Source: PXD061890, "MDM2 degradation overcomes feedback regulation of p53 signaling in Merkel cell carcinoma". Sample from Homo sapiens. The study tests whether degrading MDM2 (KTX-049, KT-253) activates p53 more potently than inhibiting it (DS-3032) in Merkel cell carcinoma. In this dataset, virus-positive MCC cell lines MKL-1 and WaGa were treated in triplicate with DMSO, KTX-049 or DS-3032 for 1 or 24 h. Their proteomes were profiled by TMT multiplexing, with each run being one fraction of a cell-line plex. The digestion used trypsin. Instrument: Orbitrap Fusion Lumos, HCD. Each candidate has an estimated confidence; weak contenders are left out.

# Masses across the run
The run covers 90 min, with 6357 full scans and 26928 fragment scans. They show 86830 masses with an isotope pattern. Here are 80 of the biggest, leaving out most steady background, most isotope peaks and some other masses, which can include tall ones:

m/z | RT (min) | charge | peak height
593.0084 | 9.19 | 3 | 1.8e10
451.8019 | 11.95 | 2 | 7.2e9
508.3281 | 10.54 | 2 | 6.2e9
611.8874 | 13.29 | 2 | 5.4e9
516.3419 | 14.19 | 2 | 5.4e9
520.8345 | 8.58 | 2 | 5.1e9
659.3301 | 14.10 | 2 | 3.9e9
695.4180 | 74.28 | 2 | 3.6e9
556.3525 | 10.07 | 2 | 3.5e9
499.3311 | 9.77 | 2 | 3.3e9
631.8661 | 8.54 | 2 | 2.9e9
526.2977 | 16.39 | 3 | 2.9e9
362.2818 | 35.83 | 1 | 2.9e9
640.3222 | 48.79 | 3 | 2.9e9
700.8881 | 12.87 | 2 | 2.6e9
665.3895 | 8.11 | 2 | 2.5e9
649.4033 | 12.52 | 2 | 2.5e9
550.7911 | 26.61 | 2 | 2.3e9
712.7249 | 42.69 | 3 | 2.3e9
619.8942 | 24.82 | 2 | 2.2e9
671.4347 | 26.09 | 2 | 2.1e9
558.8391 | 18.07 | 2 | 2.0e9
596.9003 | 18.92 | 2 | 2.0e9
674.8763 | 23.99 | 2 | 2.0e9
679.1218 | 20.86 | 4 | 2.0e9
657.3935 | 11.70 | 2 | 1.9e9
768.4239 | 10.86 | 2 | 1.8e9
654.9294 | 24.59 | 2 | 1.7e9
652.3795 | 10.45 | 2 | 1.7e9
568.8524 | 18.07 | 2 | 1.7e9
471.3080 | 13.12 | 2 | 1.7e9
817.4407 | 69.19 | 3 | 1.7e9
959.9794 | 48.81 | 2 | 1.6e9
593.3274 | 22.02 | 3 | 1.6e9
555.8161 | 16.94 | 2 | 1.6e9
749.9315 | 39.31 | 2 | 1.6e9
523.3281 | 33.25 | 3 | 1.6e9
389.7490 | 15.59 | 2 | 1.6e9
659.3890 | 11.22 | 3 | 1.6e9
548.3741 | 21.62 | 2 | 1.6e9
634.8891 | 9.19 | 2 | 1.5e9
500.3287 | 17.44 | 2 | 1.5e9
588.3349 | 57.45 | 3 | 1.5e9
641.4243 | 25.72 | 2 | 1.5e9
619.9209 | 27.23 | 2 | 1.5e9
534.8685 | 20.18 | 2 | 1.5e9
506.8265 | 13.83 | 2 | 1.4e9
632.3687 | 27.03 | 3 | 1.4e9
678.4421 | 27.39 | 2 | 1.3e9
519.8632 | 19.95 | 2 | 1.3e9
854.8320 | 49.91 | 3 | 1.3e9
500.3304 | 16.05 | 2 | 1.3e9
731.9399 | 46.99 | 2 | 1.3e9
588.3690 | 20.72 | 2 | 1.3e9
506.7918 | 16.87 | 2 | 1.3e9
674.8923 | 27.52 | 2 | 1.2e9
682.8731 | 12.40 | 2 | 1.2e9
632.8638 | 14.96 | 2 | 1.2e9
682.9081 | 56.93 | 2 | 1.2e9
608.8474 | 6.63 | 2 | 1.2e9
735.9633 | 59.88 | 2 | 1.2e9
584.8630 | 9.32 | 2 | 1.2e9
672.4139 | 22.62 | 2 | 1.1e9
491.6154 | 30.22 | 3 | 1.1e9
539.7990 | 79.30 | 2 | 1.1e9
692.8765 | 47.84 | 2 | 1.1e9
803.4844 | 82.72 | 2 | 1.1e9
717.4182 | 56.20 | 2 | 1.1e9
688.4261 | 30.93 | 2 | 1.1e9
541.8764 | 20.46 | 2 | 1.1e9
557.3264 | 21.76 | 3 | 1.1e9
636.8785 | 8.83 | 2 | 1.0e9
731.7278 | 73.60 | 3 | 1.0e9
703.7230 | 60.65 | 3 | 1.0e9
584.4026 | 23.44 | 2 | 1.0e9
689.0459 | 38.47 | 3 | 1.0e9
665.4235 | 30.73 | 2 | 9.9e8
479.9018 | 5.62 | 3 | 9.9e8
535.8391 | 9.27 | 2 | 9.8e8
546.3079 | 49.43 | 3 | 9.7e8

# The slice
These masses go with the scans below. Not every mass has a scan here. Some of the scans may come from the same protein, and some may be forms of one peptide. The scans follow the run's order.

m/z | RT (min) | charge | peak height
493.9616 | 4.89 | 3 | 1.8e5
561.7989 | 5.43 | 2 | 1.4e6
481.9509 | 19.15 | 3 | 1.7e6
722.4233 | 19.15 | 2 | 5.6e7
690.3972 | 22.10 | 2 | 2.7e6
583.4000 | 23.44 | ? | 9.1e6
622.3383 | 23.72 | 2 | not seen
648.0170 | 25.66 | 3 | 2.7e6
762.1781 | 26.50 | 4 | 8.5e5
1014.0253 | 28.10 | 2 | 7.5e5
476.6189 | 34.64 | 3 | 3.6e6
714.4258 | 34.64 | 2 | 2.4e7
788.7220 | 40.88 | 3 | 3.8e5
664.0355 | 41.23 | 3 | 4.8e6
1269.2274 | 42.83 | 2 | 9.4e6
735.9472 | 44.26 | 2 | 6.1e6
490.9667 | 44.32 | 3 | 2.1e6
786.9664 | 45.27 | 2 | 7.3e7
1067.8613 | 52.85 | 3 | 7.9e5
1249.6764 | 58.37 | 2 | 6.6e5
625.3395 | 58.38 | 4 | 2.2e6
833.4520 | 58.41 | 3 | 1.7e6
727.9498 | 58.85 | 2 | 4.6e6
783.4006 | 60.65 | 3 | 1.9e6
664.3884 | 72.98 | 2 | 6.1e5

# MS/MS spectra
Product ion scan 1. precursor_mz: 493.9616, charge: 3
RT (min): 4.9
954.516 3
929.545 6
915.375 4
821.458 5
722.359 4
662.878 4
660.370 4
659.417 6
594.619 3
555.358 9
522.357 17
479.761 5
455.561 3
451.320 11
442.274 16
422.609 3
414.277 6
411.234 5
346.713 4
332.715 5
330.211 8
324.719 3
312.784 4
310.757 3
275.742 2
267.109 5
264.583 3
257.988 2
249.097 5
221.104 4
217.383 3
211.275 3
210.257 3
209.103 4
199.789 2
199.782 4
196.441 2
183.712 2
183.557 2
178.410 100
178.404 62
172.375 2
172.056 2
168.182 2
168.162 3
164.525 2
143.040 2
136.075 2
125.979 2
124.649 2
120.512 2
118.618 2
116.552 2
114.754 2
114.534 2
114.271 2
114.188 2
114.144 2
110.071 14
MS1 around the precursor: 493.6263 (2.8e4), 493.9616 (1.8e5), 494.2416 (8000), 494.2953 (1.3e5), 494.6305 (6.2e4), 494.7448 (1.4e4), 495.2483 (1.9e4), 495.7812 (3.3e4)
Best hit: [+304.2071]-HIHEHAK[+304.2071] [0.99]
Source protein: Ubiquitin carboxyl-terminal hydrolase 22 (USP22, Q9UPT9)
What each peak is:
- Imm-H, 110.07
- y3^2, 330.21
- b3^2, 346.71
- b4^2, 411.23
- a1, 414.28
- b1, 442.27
- y1, 451.32
- b5^2, 479.76
- y2, 522.36
- b2, 555.36
- y3, 659.42
- b4, 821.46

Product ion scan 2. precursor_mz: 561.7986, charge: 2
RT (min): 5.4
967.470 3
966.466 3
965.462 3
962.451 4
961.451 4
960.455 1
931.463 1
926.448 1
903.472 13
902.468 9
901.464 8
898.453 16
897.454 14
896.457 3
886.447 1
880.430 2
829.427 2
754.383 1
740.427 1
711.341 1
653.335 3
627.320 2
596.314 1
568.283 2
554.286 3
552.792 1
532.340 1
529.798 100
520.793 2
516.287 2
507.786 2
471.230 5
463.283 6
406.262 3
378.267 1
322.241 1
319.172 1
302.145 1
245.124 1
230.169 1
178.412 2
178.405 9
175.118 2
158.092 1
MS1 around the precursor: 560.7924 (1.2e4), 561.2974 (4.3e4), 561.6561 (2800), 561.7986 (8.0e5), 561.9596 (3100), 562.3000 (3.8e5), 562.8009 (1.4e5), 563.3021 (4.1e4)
Best hit: [+304.2071]-TGPPM[+15.9949]GSR [0.90]
Source protein: Eukaryotic translation initiation factor 4H (EIF4H, Q15056)
What each peak is:
- y1-17, 158.09
- y1, 175.12
- y2-17, 245.12
- y3-17, 302.15
- y3, 319.17
- a1, 378.27
- b1, 406.26
- b2, 463.28
- precursor-64^2, 529.80
- a3, 532.34
- precursor-18^2, 552.79
- y6-64, 596.31
- y7-64, 653.34
- b5-64, 740.43

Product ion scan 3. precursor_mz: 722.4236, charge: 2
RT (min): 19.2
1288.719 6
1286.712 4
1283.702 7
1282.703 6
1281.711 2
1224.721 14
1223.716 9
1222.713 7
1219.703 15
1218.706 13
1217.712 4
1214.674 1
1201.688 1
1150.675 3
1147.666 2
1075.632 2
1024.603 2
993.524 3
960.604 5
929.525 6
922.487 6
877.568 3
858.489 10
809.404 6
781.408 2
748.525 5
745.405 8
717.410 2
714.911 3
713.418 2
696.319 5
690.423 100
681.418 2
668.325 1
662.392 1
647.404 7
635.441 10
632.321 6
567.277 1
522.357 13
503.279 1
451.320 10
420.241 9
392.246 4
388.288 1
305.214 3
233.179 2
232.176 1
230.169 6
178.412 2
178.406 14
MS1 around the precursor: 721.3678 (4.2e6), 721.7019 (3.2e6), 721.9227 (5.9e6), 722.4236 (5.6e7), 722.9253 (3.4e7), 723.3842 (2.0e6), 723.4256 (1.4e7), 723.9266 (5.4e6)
Best hit: [+304.2071]-DM[+15.9949]EIIAK[+304.2071] [0.99]
Source protein: Ubiquitin carboxyl-terminal hydrolase 22 (USP22, Q9UPT9)
What each peak is:
- whole tag, 305.21
- a1, 392.25
- b1, 420.24
- y1, 451.32
- b2-64, 503.28
- y2, 522.36
- b2, 567.28
- b3-64, 632.32
- y3, 635.44
- a3, 668.33
- precursor-64^2, 690.42
- b3, 696.32
- precursor-18^2, 713.42
- b4-64, 745.41
- y4, 748.53
- a4, 781.41
- b4, 809.40
- b5-64, 858.49
- y5, 877.57
- b5, 922.49
- b6-64, 929.53
- y6-64, 960.60
- b6, 993.52
- y6, 1024.60

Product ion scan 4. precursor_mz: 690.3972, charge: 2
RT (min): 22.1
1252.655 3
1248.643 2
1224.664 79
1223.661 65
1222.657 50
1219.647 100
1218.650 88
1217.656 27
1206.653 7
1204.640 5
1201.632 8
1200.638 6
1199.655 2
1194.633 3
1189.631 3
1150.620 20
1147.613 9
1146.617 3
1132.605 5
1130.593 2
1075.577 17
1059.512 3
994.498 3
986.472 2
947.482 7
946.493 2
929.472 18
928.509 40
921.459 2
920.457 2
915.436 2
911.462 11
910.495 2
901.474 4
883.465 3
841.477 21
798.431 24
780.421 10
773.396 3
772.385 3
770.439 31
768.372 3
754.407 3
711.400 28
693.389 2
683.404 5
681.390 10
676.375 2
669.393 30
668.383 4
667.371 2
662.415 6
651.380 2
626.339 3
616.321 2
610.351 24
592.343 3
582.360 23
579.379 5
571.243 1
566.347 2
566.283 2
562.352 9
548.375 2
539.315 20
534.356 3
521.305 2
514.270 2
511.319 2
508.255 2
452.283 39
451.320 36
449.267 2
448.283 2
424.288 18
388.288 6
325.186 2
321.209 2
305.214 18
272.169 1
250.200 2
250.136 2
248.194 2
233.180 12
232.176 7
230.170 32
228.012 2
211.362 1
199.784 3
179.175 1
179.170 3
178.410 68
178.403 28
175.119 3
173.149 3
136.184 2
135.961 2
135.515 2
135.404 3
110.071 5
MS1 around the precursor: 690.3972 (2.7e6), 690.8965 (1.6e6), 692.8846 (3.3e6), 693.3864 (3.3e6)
Best hit: [+304.2071]-FSATSMK[+304.2071] [0.99]
Source protein: Nischarin (NISCH, Q9Y2I1)
What each peak is:
- whole tag, 305.21
- a1, 424.29
- y1, 451.32
- b1, 452.28
- a2, 511.32
- b2-18, 521.31
- b2, 539.32
- y2, 582.36
- b3-18, 592.34
- b3, 610.35
- y3-18, 651.38
- y3, 669.39
- precursor-18^2, 681.39
- a4, 683.40
- b4-18, 693.39
- b4, 711.40
- y4, 770.44
- b5-18, 780.42
- b5, 798.43
- y5, 841.48
- a6, 901.47
- y6-18, 910.50
- b6-18, 911.46
- y6, 928.51
- b6, 929.47

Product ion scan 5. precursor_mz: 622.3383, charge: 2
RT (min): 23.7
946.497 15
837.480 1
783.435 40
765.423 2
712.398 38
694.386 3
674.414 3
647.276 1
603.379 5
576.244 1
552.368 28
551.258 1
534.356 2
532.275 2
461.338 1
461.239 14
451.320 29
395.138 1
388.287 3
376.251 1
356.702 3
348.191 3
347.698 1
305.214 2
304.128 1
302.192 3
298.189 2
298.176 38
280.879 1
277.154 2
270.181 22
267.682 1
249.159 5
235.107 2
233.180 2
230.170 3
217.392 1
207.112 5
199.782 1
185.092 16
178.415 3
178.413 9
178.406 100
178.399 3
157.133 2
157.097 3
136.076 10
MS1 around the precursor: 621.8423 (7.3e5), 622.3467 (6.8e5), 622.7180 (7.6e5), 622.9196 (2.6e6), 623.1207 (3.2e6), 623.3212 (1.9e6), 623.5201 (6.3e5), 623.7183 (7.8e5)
Best hit: [+42.0106]-AALYAC[+57.0215]TK[+304.2071] [0.99]
Source protein: Protein FAM76A (FAM76A, Q8TAV0)
What each peak is:
- Imm-Y, 136.08
- a2, 157.10
- b2, 185.09
- int YA-28, 207.11
- int YA, 235.11
- int LY-28, 249.16
- a3, 270.18
- int LY, 277.15
- b3, 298.18
- whole tag, 305.21
- int ALY, 348.19
- int YAC[+57.0215], 395.14
- y1, 451.32
- b4, 461.24
- b5, 532.28
- y2-18, 534.36
- y2, 552.37
- y3-18, 694.39
- y3, 712.40
- y4-18, 765.42
- y4, 783.44
- y5, 946.50

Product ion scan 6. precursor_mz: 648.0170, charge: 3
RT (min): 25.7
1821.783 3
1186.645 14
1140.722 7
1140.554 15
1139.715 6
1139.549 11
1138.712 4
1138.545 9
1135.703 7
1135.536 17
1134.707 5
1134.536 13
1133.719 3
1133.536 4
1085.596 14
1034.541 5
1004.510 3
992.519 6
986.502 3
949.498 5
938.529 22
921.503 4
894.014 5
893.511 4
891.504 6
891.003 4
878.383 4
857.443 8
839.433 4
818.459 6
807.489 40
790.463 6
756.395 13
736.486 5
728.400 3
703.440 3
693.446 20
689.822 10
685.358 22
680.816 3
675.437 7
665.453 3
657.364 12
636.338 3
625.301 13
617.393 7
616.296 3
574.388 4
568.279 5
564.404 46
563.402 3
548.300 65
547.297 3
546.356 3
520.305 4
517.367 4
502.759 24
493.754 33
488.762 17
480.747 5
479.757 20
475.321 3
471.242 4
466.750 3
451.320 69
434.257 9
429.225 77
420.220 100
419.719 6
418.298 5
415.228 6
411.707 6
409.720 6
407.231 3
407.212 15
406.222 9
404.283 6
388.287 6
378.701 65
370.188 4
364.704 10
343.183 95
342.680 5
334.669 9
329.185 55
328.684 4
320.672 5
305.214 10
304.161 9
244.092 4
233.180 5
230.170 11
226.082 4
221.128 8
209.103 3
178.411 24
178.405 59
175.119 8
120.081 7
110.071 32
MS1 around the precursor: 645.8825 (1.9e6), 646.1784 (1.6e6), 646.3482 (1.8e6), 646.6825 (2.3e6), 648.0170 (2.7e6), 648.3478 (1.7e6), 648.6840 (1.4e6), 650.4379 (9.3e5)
Best hit: [+304.2071]-ENHATFMNELK[+304.2071] [0.99]
Source protein: Integrator complex subunit 6 (INTS6, Q9UL03)
What each peak is:
- Imm-H, 110.07
- Imm-F, 120.08
- int HA, 209.10
- int NE-18, 226.08
- int NE, 244.09
- whole tag, 305.21
- b3-17^2, 334.67
- b3^2, 343.18
- b4-17^2, 370.19
- b4^2, 378.70
- b5-18^2, 420.22
- b5^2, 429.23
- b1, 434.26
- y1, 451.32
- b6-18^2, 493.75
- b6^2, 502.76
- a2, 520.31
- b2, 548.30
- y2, 564.40
- b7^2, 568.28
- b8-18^2, 616.30
- b8^2, 625.30
- a3, 657.36
- y3-18, 675.44
- b9-18^2, 680.82
- b3, 685.36
- b9^2, 689.82
- y3, 693.45
- a4, 728.40
- b4, 756.40
- y4-17, 790.46
- y4, 807.49
- b5-18, 839.43
- b5, 857.44
- y5-17, 921.50
- y5, 938.53
- b6-18, 986.50
- b6, 1004.51
- y6, 1085.60
- y7, 1186.65

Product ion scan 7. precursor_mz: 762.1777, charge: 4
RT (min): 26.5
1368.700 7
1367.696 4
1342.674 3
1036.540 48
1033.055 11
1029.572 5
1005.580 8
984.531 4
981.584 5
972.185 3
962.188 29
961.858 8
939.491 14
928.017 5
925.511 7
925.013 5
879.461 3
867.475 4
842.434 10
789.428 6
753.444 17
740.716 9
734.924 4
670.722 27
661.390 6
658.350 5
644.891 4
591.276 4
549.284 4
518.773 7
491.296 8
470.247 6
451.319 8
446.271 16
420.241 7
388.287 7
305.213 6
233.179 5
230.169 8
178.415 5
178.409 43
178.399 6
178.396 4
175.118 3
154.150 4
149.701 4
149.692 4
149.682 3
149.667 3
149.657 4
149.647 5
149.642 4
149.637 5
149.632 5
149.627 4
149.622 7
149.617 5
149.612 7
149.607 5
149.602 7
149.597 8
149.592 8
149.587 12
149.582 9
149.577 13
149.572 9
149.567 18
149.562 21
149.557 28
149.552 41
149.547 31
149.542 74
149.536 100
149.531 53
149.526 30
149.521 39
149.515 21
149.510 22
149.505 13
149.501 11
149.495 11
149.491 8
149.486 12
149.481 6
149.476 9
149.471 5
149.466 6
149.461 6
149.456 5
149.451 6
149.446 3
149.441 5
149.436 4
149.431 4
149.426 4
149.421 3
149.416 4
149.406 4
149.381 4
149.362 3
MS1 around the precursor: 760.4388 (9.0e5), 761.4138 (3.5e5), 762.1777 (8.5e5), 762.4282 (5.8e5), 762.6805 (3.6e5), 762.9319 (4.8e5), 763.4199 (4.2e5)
Best hit: [+304.2071]-DEK[+304.2071]PPLC[+57.0215]EK[+304.2071]PPPSPDITGR [0.99]
Source protein: Centrosomal protein of 89 kDa (CEP89, Q96ST8)
What each peak is:
- y1, 175.12
- whole tag, 305.21
- b1, 420.24
- y4, 446.27
- y9^2, 470.25
- b3^2, 491.30
- y10^2, 518.77
- b2, 549.28
- b6^2, 644.89
- y6, 658.35
- b9^3, 670.72
- y11^2, 734.92
- b8^2, 789.43
- y8, 842.43
- b15^3, 867.48
- y13^2, 879.46
- y9, 939.49
- b3, 981.58
- y15^2, 984.53
- b9^2, 1005.58
- y16^2, 1033.06
- y10, 1036.54

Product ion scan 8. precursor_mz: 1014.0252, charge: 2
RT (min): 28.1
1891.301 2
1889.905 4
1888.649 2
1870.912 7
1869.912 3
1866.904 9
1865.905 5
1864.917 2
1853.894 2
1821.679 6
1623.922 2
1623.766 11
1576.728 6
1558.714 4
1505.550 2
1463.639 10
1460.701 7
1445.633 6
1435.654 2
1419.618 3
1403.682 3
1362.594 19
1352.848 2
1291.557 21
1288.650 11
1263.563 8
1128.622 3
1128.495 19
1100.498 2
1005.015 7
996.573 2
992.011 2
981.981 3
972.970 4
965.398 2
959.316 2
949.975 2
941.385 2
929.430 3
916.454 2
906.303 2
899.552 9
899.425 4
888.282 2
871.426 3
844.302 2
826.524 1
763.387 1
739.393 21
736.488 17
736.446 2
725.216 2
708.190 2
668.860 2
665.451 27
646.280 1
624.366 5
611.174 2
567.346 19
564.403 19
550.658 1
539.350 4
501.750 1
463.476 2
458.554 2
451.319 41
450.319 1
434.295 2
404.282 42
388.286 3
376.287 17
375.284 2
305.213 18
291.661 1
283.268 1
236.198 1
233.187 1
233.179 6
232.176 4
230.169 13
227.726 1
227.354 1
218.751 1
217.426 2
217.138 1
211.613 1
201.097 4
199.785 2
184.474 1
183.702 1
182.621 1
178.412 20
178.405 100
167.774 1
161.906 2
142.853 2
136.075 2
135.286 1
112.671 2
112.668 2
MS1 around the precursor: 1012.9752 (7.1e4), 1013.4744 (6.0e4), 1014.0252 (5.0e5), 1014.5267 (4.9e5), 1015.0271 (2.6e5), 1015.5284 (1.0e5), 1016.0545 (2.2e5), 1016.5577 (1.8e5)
Best hit: [+304.2071]-VYGDC[+57.0215]DNYATLK[+304.2071] [0.99]
Source protein: U5 small nuclear ribonucleoprotein 40 kDa protein (SNRNP40, Q96DI7)
What each peak is:
- Imm-Y, 136.08
- whole tag, 305.21
- a1, 376.29
- b1, 404.28
- y1-17, 434.30
- y1, 451.32
- a2, 539.35
- y2, 564.40
- b2, 567.35
- b3, 624.37
- y3, 665.45
- y4, 736.49
- b4, 739.39
- a5, 871.43
- b5, 899.43
- y5, 899.55
- y6-17, 996.57
- precursor-18^2, 1005.02
- a7, 1100.50
- b7, 1128.50
- y7, 1128.62
- a8, 1263.56
- y8, 1288.65
- b8, 1291.56
- b9, 1362.59
- y9, 1403.68
- a10, 1435.65
- b10-18, 1445.63
- y10, 1460.70
- b10, 1463.64
- b11-18, 1558.71
- b11, 1576.73
- y11, 1623.77

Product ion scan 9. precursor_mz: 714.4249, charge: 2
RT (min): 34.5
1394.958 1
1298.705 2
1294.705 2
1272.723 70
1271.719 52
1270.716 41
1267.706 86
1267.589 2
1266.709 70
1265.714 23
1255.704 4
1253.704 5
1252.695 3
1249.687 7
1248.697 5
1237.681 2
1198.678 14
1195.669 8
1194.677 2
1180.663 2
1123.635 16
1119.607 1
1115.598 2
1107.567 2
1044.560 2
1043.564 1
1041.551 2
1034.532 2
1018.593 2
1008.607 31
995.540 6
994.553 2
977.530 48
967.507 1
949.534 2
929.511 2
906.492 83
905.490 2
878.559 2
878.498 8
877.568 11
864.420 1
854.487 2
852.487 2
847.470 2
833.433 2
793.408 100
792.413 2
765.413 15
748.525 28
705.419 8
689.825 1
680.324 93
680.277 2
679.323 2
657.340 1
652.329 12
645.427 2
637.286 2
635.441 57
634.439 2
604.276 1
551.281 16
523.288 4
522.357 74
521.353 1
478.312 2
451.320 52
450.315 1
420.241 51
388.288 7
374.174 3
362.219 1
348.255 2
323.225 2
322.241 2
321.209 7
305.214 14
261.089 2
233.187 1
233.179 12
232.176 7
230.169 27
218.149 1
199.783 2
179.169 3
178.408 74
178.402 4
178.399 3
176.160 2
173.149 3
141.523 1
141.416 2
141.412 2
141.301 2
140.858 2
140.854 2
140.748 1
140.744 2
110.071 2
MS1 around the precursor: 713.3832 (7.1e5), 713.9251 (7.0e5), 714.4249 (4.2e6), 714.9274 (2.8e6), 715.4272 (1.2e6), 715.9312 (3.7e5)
Compared with scan 3, the neutral mass is about 16.00 Da lighter. The peaks in common include that scan's b1, y1, y2, y3, y4 and y5. Moved by the same mass: that scan's b2 to 551.28, b3 to 680.32, b4 to 793.41, b5 to 906.49, b6 to 977.53.
Best hit: [+304.2071]-DMEIIAK[+304.2071] [0.99]
Source protein: Ubiquitin carboxyl-terminal hydrolase 22 (USP22, Q9UPT9)
What each peak is:
- int ME, 261.09
- whole tag, 305.21
- int MEI, 374.17
- b1, 420.24
- y1, 451.32
- y2, 522.36
- a2, 523.29
- b2, 551.28
- y3, 635.44
- a3, 652.33
- b3, 680.32
- precursor-18^2, 705.42
- y4, 748.53
- a4, 765.41
- b4, 793.41
- y5, 877.57
- a5, 878.50
- b5, 906.49
- a6, 949.53
- b6, 977.53
- y6, 1008.61

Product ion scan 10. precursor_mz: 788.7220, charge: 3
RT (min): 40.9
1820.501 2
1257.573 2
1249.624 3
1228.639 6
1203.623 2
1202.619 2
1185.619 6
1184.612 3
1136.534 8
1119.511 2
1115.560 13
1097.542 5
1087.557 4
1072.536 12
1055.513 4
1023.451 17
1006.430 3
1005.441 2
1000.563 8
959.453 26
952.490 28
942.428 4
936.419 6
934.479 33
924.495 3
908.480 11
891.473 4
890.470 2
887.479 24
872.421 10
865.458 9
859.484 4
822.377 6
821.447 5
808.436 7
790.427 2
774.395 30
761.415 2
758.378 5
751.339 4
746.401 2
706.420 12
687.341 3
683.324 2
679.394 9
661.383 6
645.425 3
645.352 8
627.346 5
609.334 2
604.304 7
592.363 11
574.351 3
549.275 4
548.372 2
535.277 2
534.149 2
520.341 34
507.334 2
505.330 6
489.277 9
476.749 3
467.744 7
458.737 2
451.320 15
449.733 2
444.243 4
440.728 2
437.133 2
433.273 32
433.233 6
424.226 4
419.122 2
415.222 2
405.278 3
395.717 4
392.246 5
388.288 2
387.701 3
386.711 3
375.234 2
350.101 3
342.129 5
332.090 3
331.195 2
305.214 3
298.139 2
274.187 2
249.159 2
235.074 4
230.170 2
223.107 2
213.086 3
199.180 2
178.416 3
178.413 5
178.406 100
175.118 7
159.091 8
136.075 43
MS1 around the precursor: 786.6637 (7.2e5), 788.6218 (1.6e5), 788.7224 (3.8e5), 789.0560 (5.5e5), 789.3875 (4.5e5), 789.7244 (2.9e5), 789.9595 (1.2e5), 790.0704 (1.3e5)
Best hit: [+304.2071]-SLSSEGSYLLSNAM[+15.9949]DNTVR [0.90]
Source protein: U5 small nuclear ribonucleoprotein 40 kDa protein (SNRNP40, Q96DI7)
What each peak is:
- Imm-Y, 136.08
- y1, 175.12
- y2, 274.19
- whole tag, 305.21
- y3, 375.23
- b1, 392.25
- y4, 489.28
- b2, 505.33
- b3-18, 574.35
- b3, 592.36
- y5, 604.30
- b4-18, 661.38
- b4, 679.39
- y6-64, 687.34
- y6, 751.34
- y7-64, 758.38
- b5-18, 790.43
- b5, 808.44
- y7, 822.38
- b6, 865.46
- y8-64, 872.42
- a7, 924.50
- b7-18, 934.48
- y8, 936.42
- b7, 952.49
- y9-64, 959.45
- y9-18, 1005.44
- y9-17, 1006.43
- y9, 1023.45
- y10-64, 1072.54
- a8, 1087.56
- b8-18, 1097.54
- b8, 1115.56
- y10-17, 1119.51
- y10, 1136.53
- y11-64, 1185.62
- b9, 1228.64
- y11, 1249.62

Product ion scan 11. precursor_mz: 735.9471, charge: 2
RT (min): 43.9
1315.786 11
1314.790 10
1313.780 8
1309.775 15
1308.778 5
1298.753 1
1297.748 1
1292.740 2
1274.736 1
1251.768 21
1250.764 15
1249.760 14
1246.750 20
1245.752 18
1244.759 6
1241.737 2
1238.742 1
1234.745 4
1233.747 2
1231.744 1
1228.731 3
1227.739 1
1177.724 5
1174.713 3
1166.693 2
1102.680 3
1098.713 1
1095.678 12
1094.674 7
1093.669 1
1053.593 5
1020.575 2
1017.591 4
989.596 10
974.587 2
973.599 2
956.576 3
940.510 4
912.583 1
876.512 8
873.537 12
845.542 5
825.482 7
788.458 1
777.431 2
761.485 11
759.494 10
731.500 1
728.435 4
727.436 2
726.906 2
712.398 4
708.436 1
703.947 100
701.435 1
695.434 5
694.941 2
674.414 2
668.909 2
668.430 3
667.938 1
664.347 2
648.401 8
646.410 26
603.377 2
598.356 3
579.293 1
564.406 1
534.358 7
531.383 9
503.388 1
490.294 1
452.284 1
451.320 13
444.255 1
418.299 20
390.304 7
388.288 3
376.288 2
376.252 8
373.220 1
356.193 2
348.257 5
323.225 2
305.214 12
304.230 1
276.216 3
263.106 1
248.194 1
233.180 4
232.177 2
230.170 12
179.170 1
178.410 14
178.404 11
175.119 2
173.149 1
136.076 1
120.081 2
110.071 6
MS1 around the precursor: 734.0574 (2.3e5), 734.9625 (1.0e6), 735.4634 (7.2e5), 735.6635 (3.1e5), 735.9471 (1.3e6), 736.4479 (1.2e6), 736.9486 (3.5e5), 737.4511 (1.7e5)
Best hit: [+304.2071]-LLDLNM[+15.9949]K[+304.2071] [0.99]
Source protein: Integrator complex subunit 6 (INTS6, Q9UL03) (or a close relative)
What each peak is:
- whole tag, 305.21
- a1, 390.30
- b1, 418.30
- y1, 451.32
- a2, 503.39
- b2, 531.38
- y2-64, 534.36
- y2, 598.36
- b3, 646.41
- y3-64, 648.40
- precursor-64^2, 703.95
- y3, 712.40
- precursor-17^2, 727.44
- a4, 731.50
- b4, 759.49
- y4-64, 761.49
- y4, 825.48
- a5, 845.54
- b5, 873.54
- y5-64, 876.51
- y5, 940.51
- b6-64, 956.58
- y6-64, 989.60
- b6, 1020.58
- y6, 1053.59
Apparently also in the isolation window: [+304.2071]-APQVLVLAPTR (2+, m/z 734.96): y1 175.12, y3 373.22, y4 444.26, b6 912.58, y10 1093.67

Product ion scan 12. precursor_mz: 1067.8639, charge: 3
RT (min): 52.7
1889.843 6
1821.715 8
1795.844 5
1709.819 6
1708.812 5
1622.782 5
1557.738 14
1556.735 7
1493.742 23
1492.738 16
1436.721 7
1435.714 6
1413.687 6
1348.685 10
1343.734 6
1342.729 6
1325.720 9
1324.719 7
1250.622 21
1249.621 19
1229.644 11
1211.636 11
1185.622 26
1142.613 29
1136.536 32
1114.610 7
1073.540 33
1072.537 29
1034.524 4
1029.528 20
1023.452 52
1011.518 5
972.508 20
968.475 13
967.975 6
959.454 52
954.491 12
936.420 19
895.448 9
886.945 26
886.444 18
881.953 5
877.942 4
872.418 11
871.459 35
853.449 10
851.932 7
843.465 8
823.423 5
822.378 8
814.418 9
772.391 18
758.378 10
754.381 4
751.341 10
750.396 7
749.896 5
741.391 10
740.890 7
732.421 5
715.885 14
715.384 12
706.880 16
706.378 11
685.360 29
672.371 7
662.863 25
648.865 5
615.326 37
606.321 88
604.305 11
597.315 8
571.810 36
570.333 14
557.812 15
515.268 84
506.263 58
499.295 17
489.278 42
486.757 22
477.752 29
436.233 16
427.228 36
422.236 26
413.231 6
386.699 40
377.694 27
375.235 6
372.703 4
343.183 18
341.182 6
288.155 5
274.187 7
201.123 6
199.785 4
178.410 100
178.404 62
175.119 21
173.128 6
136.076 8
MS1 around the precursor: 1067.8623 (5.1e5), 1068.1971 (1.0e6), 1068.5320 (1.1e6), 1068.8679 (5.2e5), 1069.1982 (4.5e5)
Compared with scan 10, this peptide measures about 837.43 Da heavier. The peaks in common include that scan's y4, y5, y6, y7, y8, y9, y10 and y11. Shifted by that mass: that scan's b1 to 1229.64 (b10 here), b2 to 1342.73 (b11 here).
Best hit: [+304.2071]-GHADSVTGLSLSSEGSYLLSNAM[+15.9949]DNTVR [0.99]
Source protein: U5 small nuclear ribonucleoprotein 40 kDa protein (SNRNP40, Q96DI7)
What each peak is:
- Imm-Y, 136.08
- int VT-28, 173.13
- y1, 175.12
- int VT, 201.12
- y2, 274.19
- int SVT, 288.16
- b4^2, 343.18
- y3, 375.24
- b5-18^2, 377.69
- b5^2, 386.70
- b6-18^2, 427.23
- b6^2, 436.23
- b7-18^2, 477.75
- b7^2, 486.76
- y4, 489.28
- b2, 499.30
- b8-18^2, 506.26
- b8^2, 515.27
- b3, 570.33
- b9^2, 571.81
- y5, 604.31
- b10-18^2, 606.32
- b10^2, 615.33
- b11-18^2, 662.86
- b4, 685.36
- b12-18^2, 706.38
- b12-18^2+i, 706.88
- b12^2, 715.38
- b12^2+i, 715.89
- b13-18^2, 749.90
- b13-18^2+i, 750.40
- y6, 751.34
- b5-18, 754.38
- y7-64, 758.38
- b5, 772.39
- b14-18^2, 814.42
- y7, 822.38
- b14^2, 823.42
- a6, 843.47
- b15^2, 851.93
- b6-18, 853.45
- b6, 871.46
- y8-64, 872.42
- b16-18^2, 886.44
- b16-18^2+i, 886.95
- b16^2, 895.45
- y8, 936.42
- b7-18, 954.49
- y9-64, 959.45
- b17-18^2, 967.98
- b17-18^2+i, 968.48
- b7, 972.51
- b8-18, 1011.52
- y9, 1023.45
- b8, 1029.53
- y10-64, 1072.54
- y10-64+i, 1073.54
- y10, 1136.54
- b9, 1142.61
- y11-64, 1185.62
- b10-18, 1211.64
- b10, 1229.64
- y11, 1249.62
- y11+i, 1250.62
- b11-18, 1324.72
- b11-18+i, 1325.72
- b11, 1342.73
- b11+i, 1343.73
- y12-64, 1348.69
- y13-64, 1435.71
- y13-64+i, 1436.72
- y14-64, 1492.74
- y14-64+i, 1493.74
- y14, 1556.74
- y16-64, 1708.81
- y16-64+i, 1709.82
- y17-64, 1795.84

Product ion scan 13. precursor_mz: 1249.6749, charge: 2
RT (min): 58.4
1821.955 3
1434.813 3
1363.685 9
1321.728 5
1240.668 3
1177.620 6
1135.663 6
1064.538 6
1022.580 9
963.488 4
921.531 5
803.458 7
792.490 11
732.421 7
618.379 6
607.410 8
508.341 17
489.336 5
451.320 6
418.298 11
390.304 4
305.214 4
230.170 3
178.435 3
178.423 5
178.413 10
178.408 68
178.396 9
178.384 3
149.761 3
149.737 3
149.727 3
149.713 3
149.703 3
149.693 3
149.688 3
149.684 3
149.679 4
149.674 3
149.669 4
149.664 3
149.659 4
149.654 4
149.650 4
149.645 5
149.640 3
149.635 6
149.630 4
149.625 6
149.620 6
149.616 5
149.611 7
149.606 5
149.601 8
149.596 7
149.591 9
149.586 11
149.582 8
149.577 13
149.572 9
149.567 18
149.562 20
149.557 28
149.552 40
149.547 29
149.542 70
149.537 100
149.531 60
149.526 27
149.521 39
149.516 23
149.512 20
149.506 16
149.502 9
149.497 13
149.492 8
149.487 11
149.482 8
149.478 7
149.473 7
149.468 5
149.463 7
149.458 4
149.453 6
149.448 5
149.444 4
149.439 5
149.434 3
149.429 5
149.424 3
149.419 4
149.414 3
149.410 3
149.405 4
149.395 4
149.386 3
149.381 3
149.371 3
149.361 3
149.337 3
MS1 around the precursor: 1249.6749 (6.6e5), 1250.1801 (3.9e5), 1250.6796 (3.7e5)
Best hit: [+304.2071]-LAENAC[+57.0215]TLADLTEGQVGK[+304.2071] [0.90]
Source protein: DNA-directed RNA polymerase III subunit RPC4 (POLR3D, P05423)
What each peak is:
- whole tag, 305.21
- a1, 390.30
- b1, 418.30
- y1, 451.32
- b2, 489.34
- y2, 508.34
- y3, 607.41
- b3, 618.38
- b4, 732.42
- y5, 792.49
- b5, 803.46
- y6, 921.53
- b6, 963.49
- y7, 1022.58
- b7, 1064.54
- y8, 1135.66
- b8, 1177.62
- precursor-18^2, 1240.67
- y10, 1321.73
- b10, 1363.69
- y11, 1434.81

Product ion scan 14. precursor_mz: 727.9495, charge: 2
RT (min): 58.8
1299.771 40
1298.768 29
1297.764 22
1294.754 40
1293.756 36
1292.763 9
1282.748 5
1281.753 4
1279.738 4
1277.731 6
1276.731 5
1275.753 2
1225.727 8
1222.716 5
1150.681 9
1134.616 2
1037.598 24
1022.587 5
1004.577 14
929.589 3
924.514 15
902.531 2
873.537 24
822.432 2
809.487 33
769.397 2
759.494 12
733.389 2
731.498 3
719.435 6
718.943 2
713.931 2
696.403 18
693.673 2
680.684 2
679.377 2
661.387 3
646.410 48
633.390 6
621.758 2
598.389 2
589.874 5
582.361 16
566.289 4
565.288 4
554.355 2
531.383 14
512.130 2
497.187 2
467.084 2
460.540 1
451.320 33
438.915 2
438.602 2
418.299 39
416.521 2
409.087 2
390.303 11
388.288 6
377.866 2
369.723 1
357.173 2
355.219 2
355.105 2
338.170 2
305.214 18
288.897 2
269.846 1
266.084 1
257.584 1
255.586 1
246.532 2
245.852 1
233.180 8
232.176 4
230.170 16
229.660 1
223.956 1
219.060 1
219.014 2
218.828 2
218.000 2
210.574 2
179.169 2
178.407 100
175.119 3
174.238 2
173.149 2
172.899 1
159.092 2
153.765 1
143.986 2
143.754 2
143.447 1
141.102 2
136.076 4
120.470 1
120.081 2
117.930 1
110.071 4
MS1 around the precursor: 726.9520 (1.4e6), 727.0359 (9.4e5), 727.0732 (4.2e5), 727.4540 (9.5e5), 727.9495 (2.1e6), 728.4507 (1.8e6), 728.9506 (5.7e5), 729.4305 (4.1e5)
Against scan 11, the neutral mass is about 16.00 Da lighter. Recurring here: scan 11's b1, b2, b3, b4, b5 and y1. Moved by the same mass: scan 11's b6 to 1004.58, y2 to 582.36, y3 to 696.40, y4 to 809.49, y5 to 924.51.
Best hit: [+304.2071]-LLDLNMK[+304.2071] [0.99]
Source protein: Integrator complex subunit 6 (INTS6, Q9UL03) (or a close relative)
What each peak is:
- whole tag, 305.21
- a1, 390.30
- b1, 418.30
- y1, 451.32
- b2, 531.38
- y2, 582.36
- b3, 646.41
- y3-17, 679.38
- y3, 696.40
- precursor-18^2, 718.94
- precursor-17^2, 719.44
- a4, 731.50
- b4, 759.49
- y4, 809.49
- b5, 873.54
- y5, 924.51
- b6, 1004.58
- y6, 1037.60

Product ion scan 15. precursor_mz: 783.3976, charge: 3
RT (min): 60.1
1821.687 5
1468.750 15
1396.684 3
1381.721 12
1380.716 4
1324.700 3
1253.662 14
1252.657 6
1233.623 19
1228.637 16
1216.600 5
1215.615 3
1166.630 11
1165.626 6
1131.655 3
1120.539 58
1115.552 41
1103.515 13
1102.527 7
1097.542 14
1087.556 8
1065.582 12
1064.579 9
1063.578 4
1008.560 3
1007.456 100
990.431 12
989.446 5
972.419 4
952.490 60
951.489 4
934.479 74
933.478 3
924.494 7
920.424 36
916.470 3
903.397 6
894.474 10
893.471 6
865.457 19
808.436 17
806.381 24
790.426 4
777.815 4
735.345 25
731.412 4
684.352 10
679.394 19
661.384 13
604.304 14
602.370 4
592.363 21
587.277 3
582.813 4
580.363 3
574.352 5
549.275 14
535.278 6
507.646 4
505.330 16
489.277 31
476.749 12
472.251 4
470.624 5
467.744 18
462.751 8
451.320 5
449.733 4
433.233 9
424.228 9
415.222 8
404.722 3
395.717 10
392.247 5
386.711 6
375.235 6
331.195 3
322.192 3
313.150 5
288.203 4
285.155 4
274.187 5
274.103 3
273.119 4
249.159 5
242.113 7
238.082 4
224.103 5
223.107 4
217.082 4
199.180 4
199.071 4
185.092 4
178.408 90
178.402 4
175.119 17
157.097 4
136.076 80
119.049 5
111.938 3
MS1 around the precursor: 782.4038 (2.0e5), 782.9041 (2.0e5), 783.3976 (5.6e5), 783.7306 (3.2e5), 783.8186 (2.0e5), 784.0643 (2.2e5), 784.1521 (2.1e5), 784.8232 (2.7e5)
Compared with scan 10, this peptide measures about 15.97 Da lighter. The peaks in common include scan 10's b7, b8, b9, y1, y2, y3, y4 and y5. Moved by the same mass: that scan's y9 to 1007.46, y10 to 1120.54, y11 to 1233.62.
Best hit: [+304.2071]-SLSSEGSYLLSNAMDNTVR [0.99]
Source protein: U5 small nuclear ribonucleoprotein 40 kDa protein (SNRNP40, Q96DI7)
What each peak is:
- Imm-Y, 136.08
- y1, 175.12
- int SE-18, 199.07
- int SE, 217.08
- int SNA, 273.12
- int SEG, 274.10
- y2, 274.19
- y3, 375.24
- b1, 392.25
- y4-17, 472.25
- y4, 489.28
- b2, 505.33
- b3-18, 574.35
- y5-17, 587.28
- b3, 592.36
- y5, 604.30
- b4-18, 661.38
- b4, 679.39
- y6, 735.35
- b5-18, 790.43
- y7, 806.38
- b5, 808.44
- b6, 865.46
- y8-17, 903.40
- y8, 920.42
- a7, 924.49
- b7-18, 934.48
- b7, 952.49
- y9-18, 989.45
- y9-17, 990.43
- y9, 1007.46
- a8, 1087.56
- b8-18, 1097.54
- y10-18, 1102.53
- y10-17, 1103.52
- b8, 1115.55
- y10, 1120.54
- y11-18, 1215.62
- y11-17, 1216.60
- b9, 1228.64
- y11, 1233.62
- y12, 1396.68

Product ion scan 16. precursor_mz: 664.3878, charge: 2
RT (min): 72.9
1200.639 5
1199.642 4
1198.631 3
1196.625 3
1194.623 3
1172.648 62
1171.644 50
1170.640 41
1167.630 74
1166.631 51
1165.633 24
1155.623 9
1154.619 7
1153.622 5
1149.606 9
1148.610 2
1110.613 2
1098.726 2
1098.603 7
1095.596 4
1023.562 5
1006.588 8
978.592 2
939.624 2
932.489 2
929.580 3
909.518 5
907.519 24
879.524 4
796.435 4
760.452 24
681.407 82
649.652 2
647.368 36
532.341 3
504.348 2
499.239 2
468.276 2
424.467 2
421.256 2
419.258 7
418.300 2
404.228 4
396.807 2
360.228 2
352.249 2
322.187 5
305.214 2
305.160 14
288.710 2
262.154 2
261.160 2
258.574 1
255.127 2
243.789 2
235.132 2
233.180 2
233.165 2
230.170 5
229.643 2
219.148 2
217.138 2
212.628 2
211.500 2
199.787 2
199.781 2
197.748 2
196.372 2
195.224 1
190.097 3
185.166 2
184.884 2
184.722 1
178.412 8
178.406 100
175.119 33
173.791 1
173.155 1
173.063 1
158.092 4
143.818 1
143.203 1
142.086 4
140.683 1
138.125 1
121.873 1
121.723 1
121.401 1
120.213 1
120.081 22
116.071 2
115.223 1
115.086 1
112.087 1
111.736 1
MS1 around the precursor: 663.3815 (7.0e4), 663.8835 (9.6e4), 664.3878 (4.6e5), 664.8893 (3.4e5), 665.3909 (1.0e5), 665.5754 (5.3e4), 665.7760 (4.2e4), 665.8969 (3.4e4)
Best hit: [+304.2071]-NLDLFVFR [0.99]
Source protein: Palmitoyltransferase ZDHHC21 (ZDHHC21, Q8IVQ6)
What each peak is:
- Imm-R-17, 112.09
- Imm-F, 120.08
- y1-17, 158.09
- y1, 175.12
- y2-17, 305.16
- whole tag, 305.21
- y2, 322.19
- int LFV, 360.23
- y3-17, 404.23
- b1, 419.26
- y3, 421.26
- a2, 504.35
- b2, 532.34
- b3, 647.37
- y5, 681.41
- b4, 760.45
- y6, 796.44
- a5, 879.52
- b5, 907.52
- y7, 909.52
- a6, 978.59
- b6, 1006.59

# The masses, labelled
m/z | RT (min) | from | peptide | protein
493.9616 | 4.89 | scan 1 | [+304.2071]-HIHEHAK[+304.2071] | USP22
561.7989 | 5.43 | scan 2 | [+304.2071]-TGPPM[+15.9949]GSR | EIF4H
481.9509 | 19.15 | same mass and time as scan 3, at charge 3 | [+304.2071]-DM[+15.9949]EIIAK[+304.2071] | USP22
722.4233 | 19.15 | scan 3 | [+304.2071]-DM[+15.9949]EIIAK[+304.2071] | USP22
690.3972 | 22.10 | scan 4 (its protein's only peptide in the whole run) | [+304.2071]-FSATSMK[+304.2071] | NISCH (rests on one peptide)
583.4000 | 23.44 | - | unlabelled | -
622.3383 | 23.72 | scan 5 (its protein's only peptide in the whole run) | [+42.0106]-AALYAC[+57.0215]TK[+304.2071] | FAM76A (rests on one peptide)
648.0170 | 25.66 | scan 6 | [+304.2071]-ENHATFMNELK[+304.2071] | INTS6
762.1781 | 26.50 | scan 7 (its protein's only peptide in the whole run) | [+304.2071]-DEK[+304.2071]PPLC[+57.0215]EK[+304.2071]PPPSPDITGR | CEP89 (rests on one peptide)
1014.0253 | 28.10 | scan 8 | [+304.2071]-VYGDC[+57.0215]DNYATLK[+304.2071] | SNRNP40
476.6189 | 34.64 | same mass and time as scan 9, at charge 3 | [+304.2071]-DMEIIAK[+304.2071] | USP22
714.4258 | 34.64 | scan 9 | [+304.2071]-DMEIIAK[+304.2071] | USP22
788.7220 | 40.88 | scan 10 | [+304.2071]-SLSSEGSYLLSNAM[+15.9949]DNTVR | SNRNP40
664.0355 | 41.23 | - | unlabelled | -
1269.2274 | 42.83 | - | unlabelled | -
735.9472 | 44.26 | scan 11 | [+304.2071]-LLDLNM[+15.9949]K[+304.2071] | INTS6 (or a close relative)
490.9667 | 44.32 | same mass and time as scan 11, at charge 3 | [+304.2071]-LLDLNM[+15.9949]K[+304.2071] | INTS6 (or a close relative)
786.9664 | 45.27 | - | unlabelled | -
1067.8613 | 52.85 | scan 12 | [+304.2071]-GHADSVTGLSLSSEGSYLLSNAM[+15.9949]DNTVR | SNRNP40
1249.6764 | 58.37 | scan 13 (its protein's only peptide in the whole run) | [+304.2071]-LAENAC[+57.0215]TLADLTEGQVGK[+304.2071] | POLR3D (rests on one peptide)
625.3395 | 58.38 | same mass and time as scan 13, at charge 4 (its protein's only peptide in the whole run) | [+304.2071]-LAENAC[+57.0215]TLADLTEGQVGK[+304.2071] | POLR3D (rests on one peptide)
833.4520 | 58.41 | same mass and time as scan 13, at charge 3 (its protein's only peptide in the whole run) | [+304.2071]-LAENAC[+57.0215]TLADLTEGQVGK[+304.2071] | POLR3D (rests on one peptide)
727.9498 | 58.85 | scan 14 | [+304.2071]-LLDLNMK[+304.2071] | INTS6 (or a close relative)
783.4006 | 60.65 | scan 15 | [+304.2071]-SLSSEGSYLLSNAMDNTVR | SNRNP40
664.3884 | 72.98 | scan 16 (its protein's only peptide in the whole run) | [+304.2071]-NLDLFVFR | ZDHHC21 (rests on one peptide)

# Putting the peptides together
- Scans 1, 3 and 9: 2 peptides of Ubiquitin carboxyl-terminal hydrolase 22 (USP22, Q9UPT9). These scans cover residues 89-95 and 123-129 of its 525 residues.
- Scans 6, 11 and 14: 2 peptides of Integrator complex subunit 6 (INTS6, Q9UL03). These scans cover residues 68-78 and 516-522 of its 887 residues. 1 of the peptides could also come from a close relative.
- Scans 8, 10, 12 and 15: 3 peptides of U5 small nuclear ribonucleoprotein 40 kDa protein (SNRNP40, Q96DI7). These scans cover residues 95-106 and 233-260 of its 357 residues.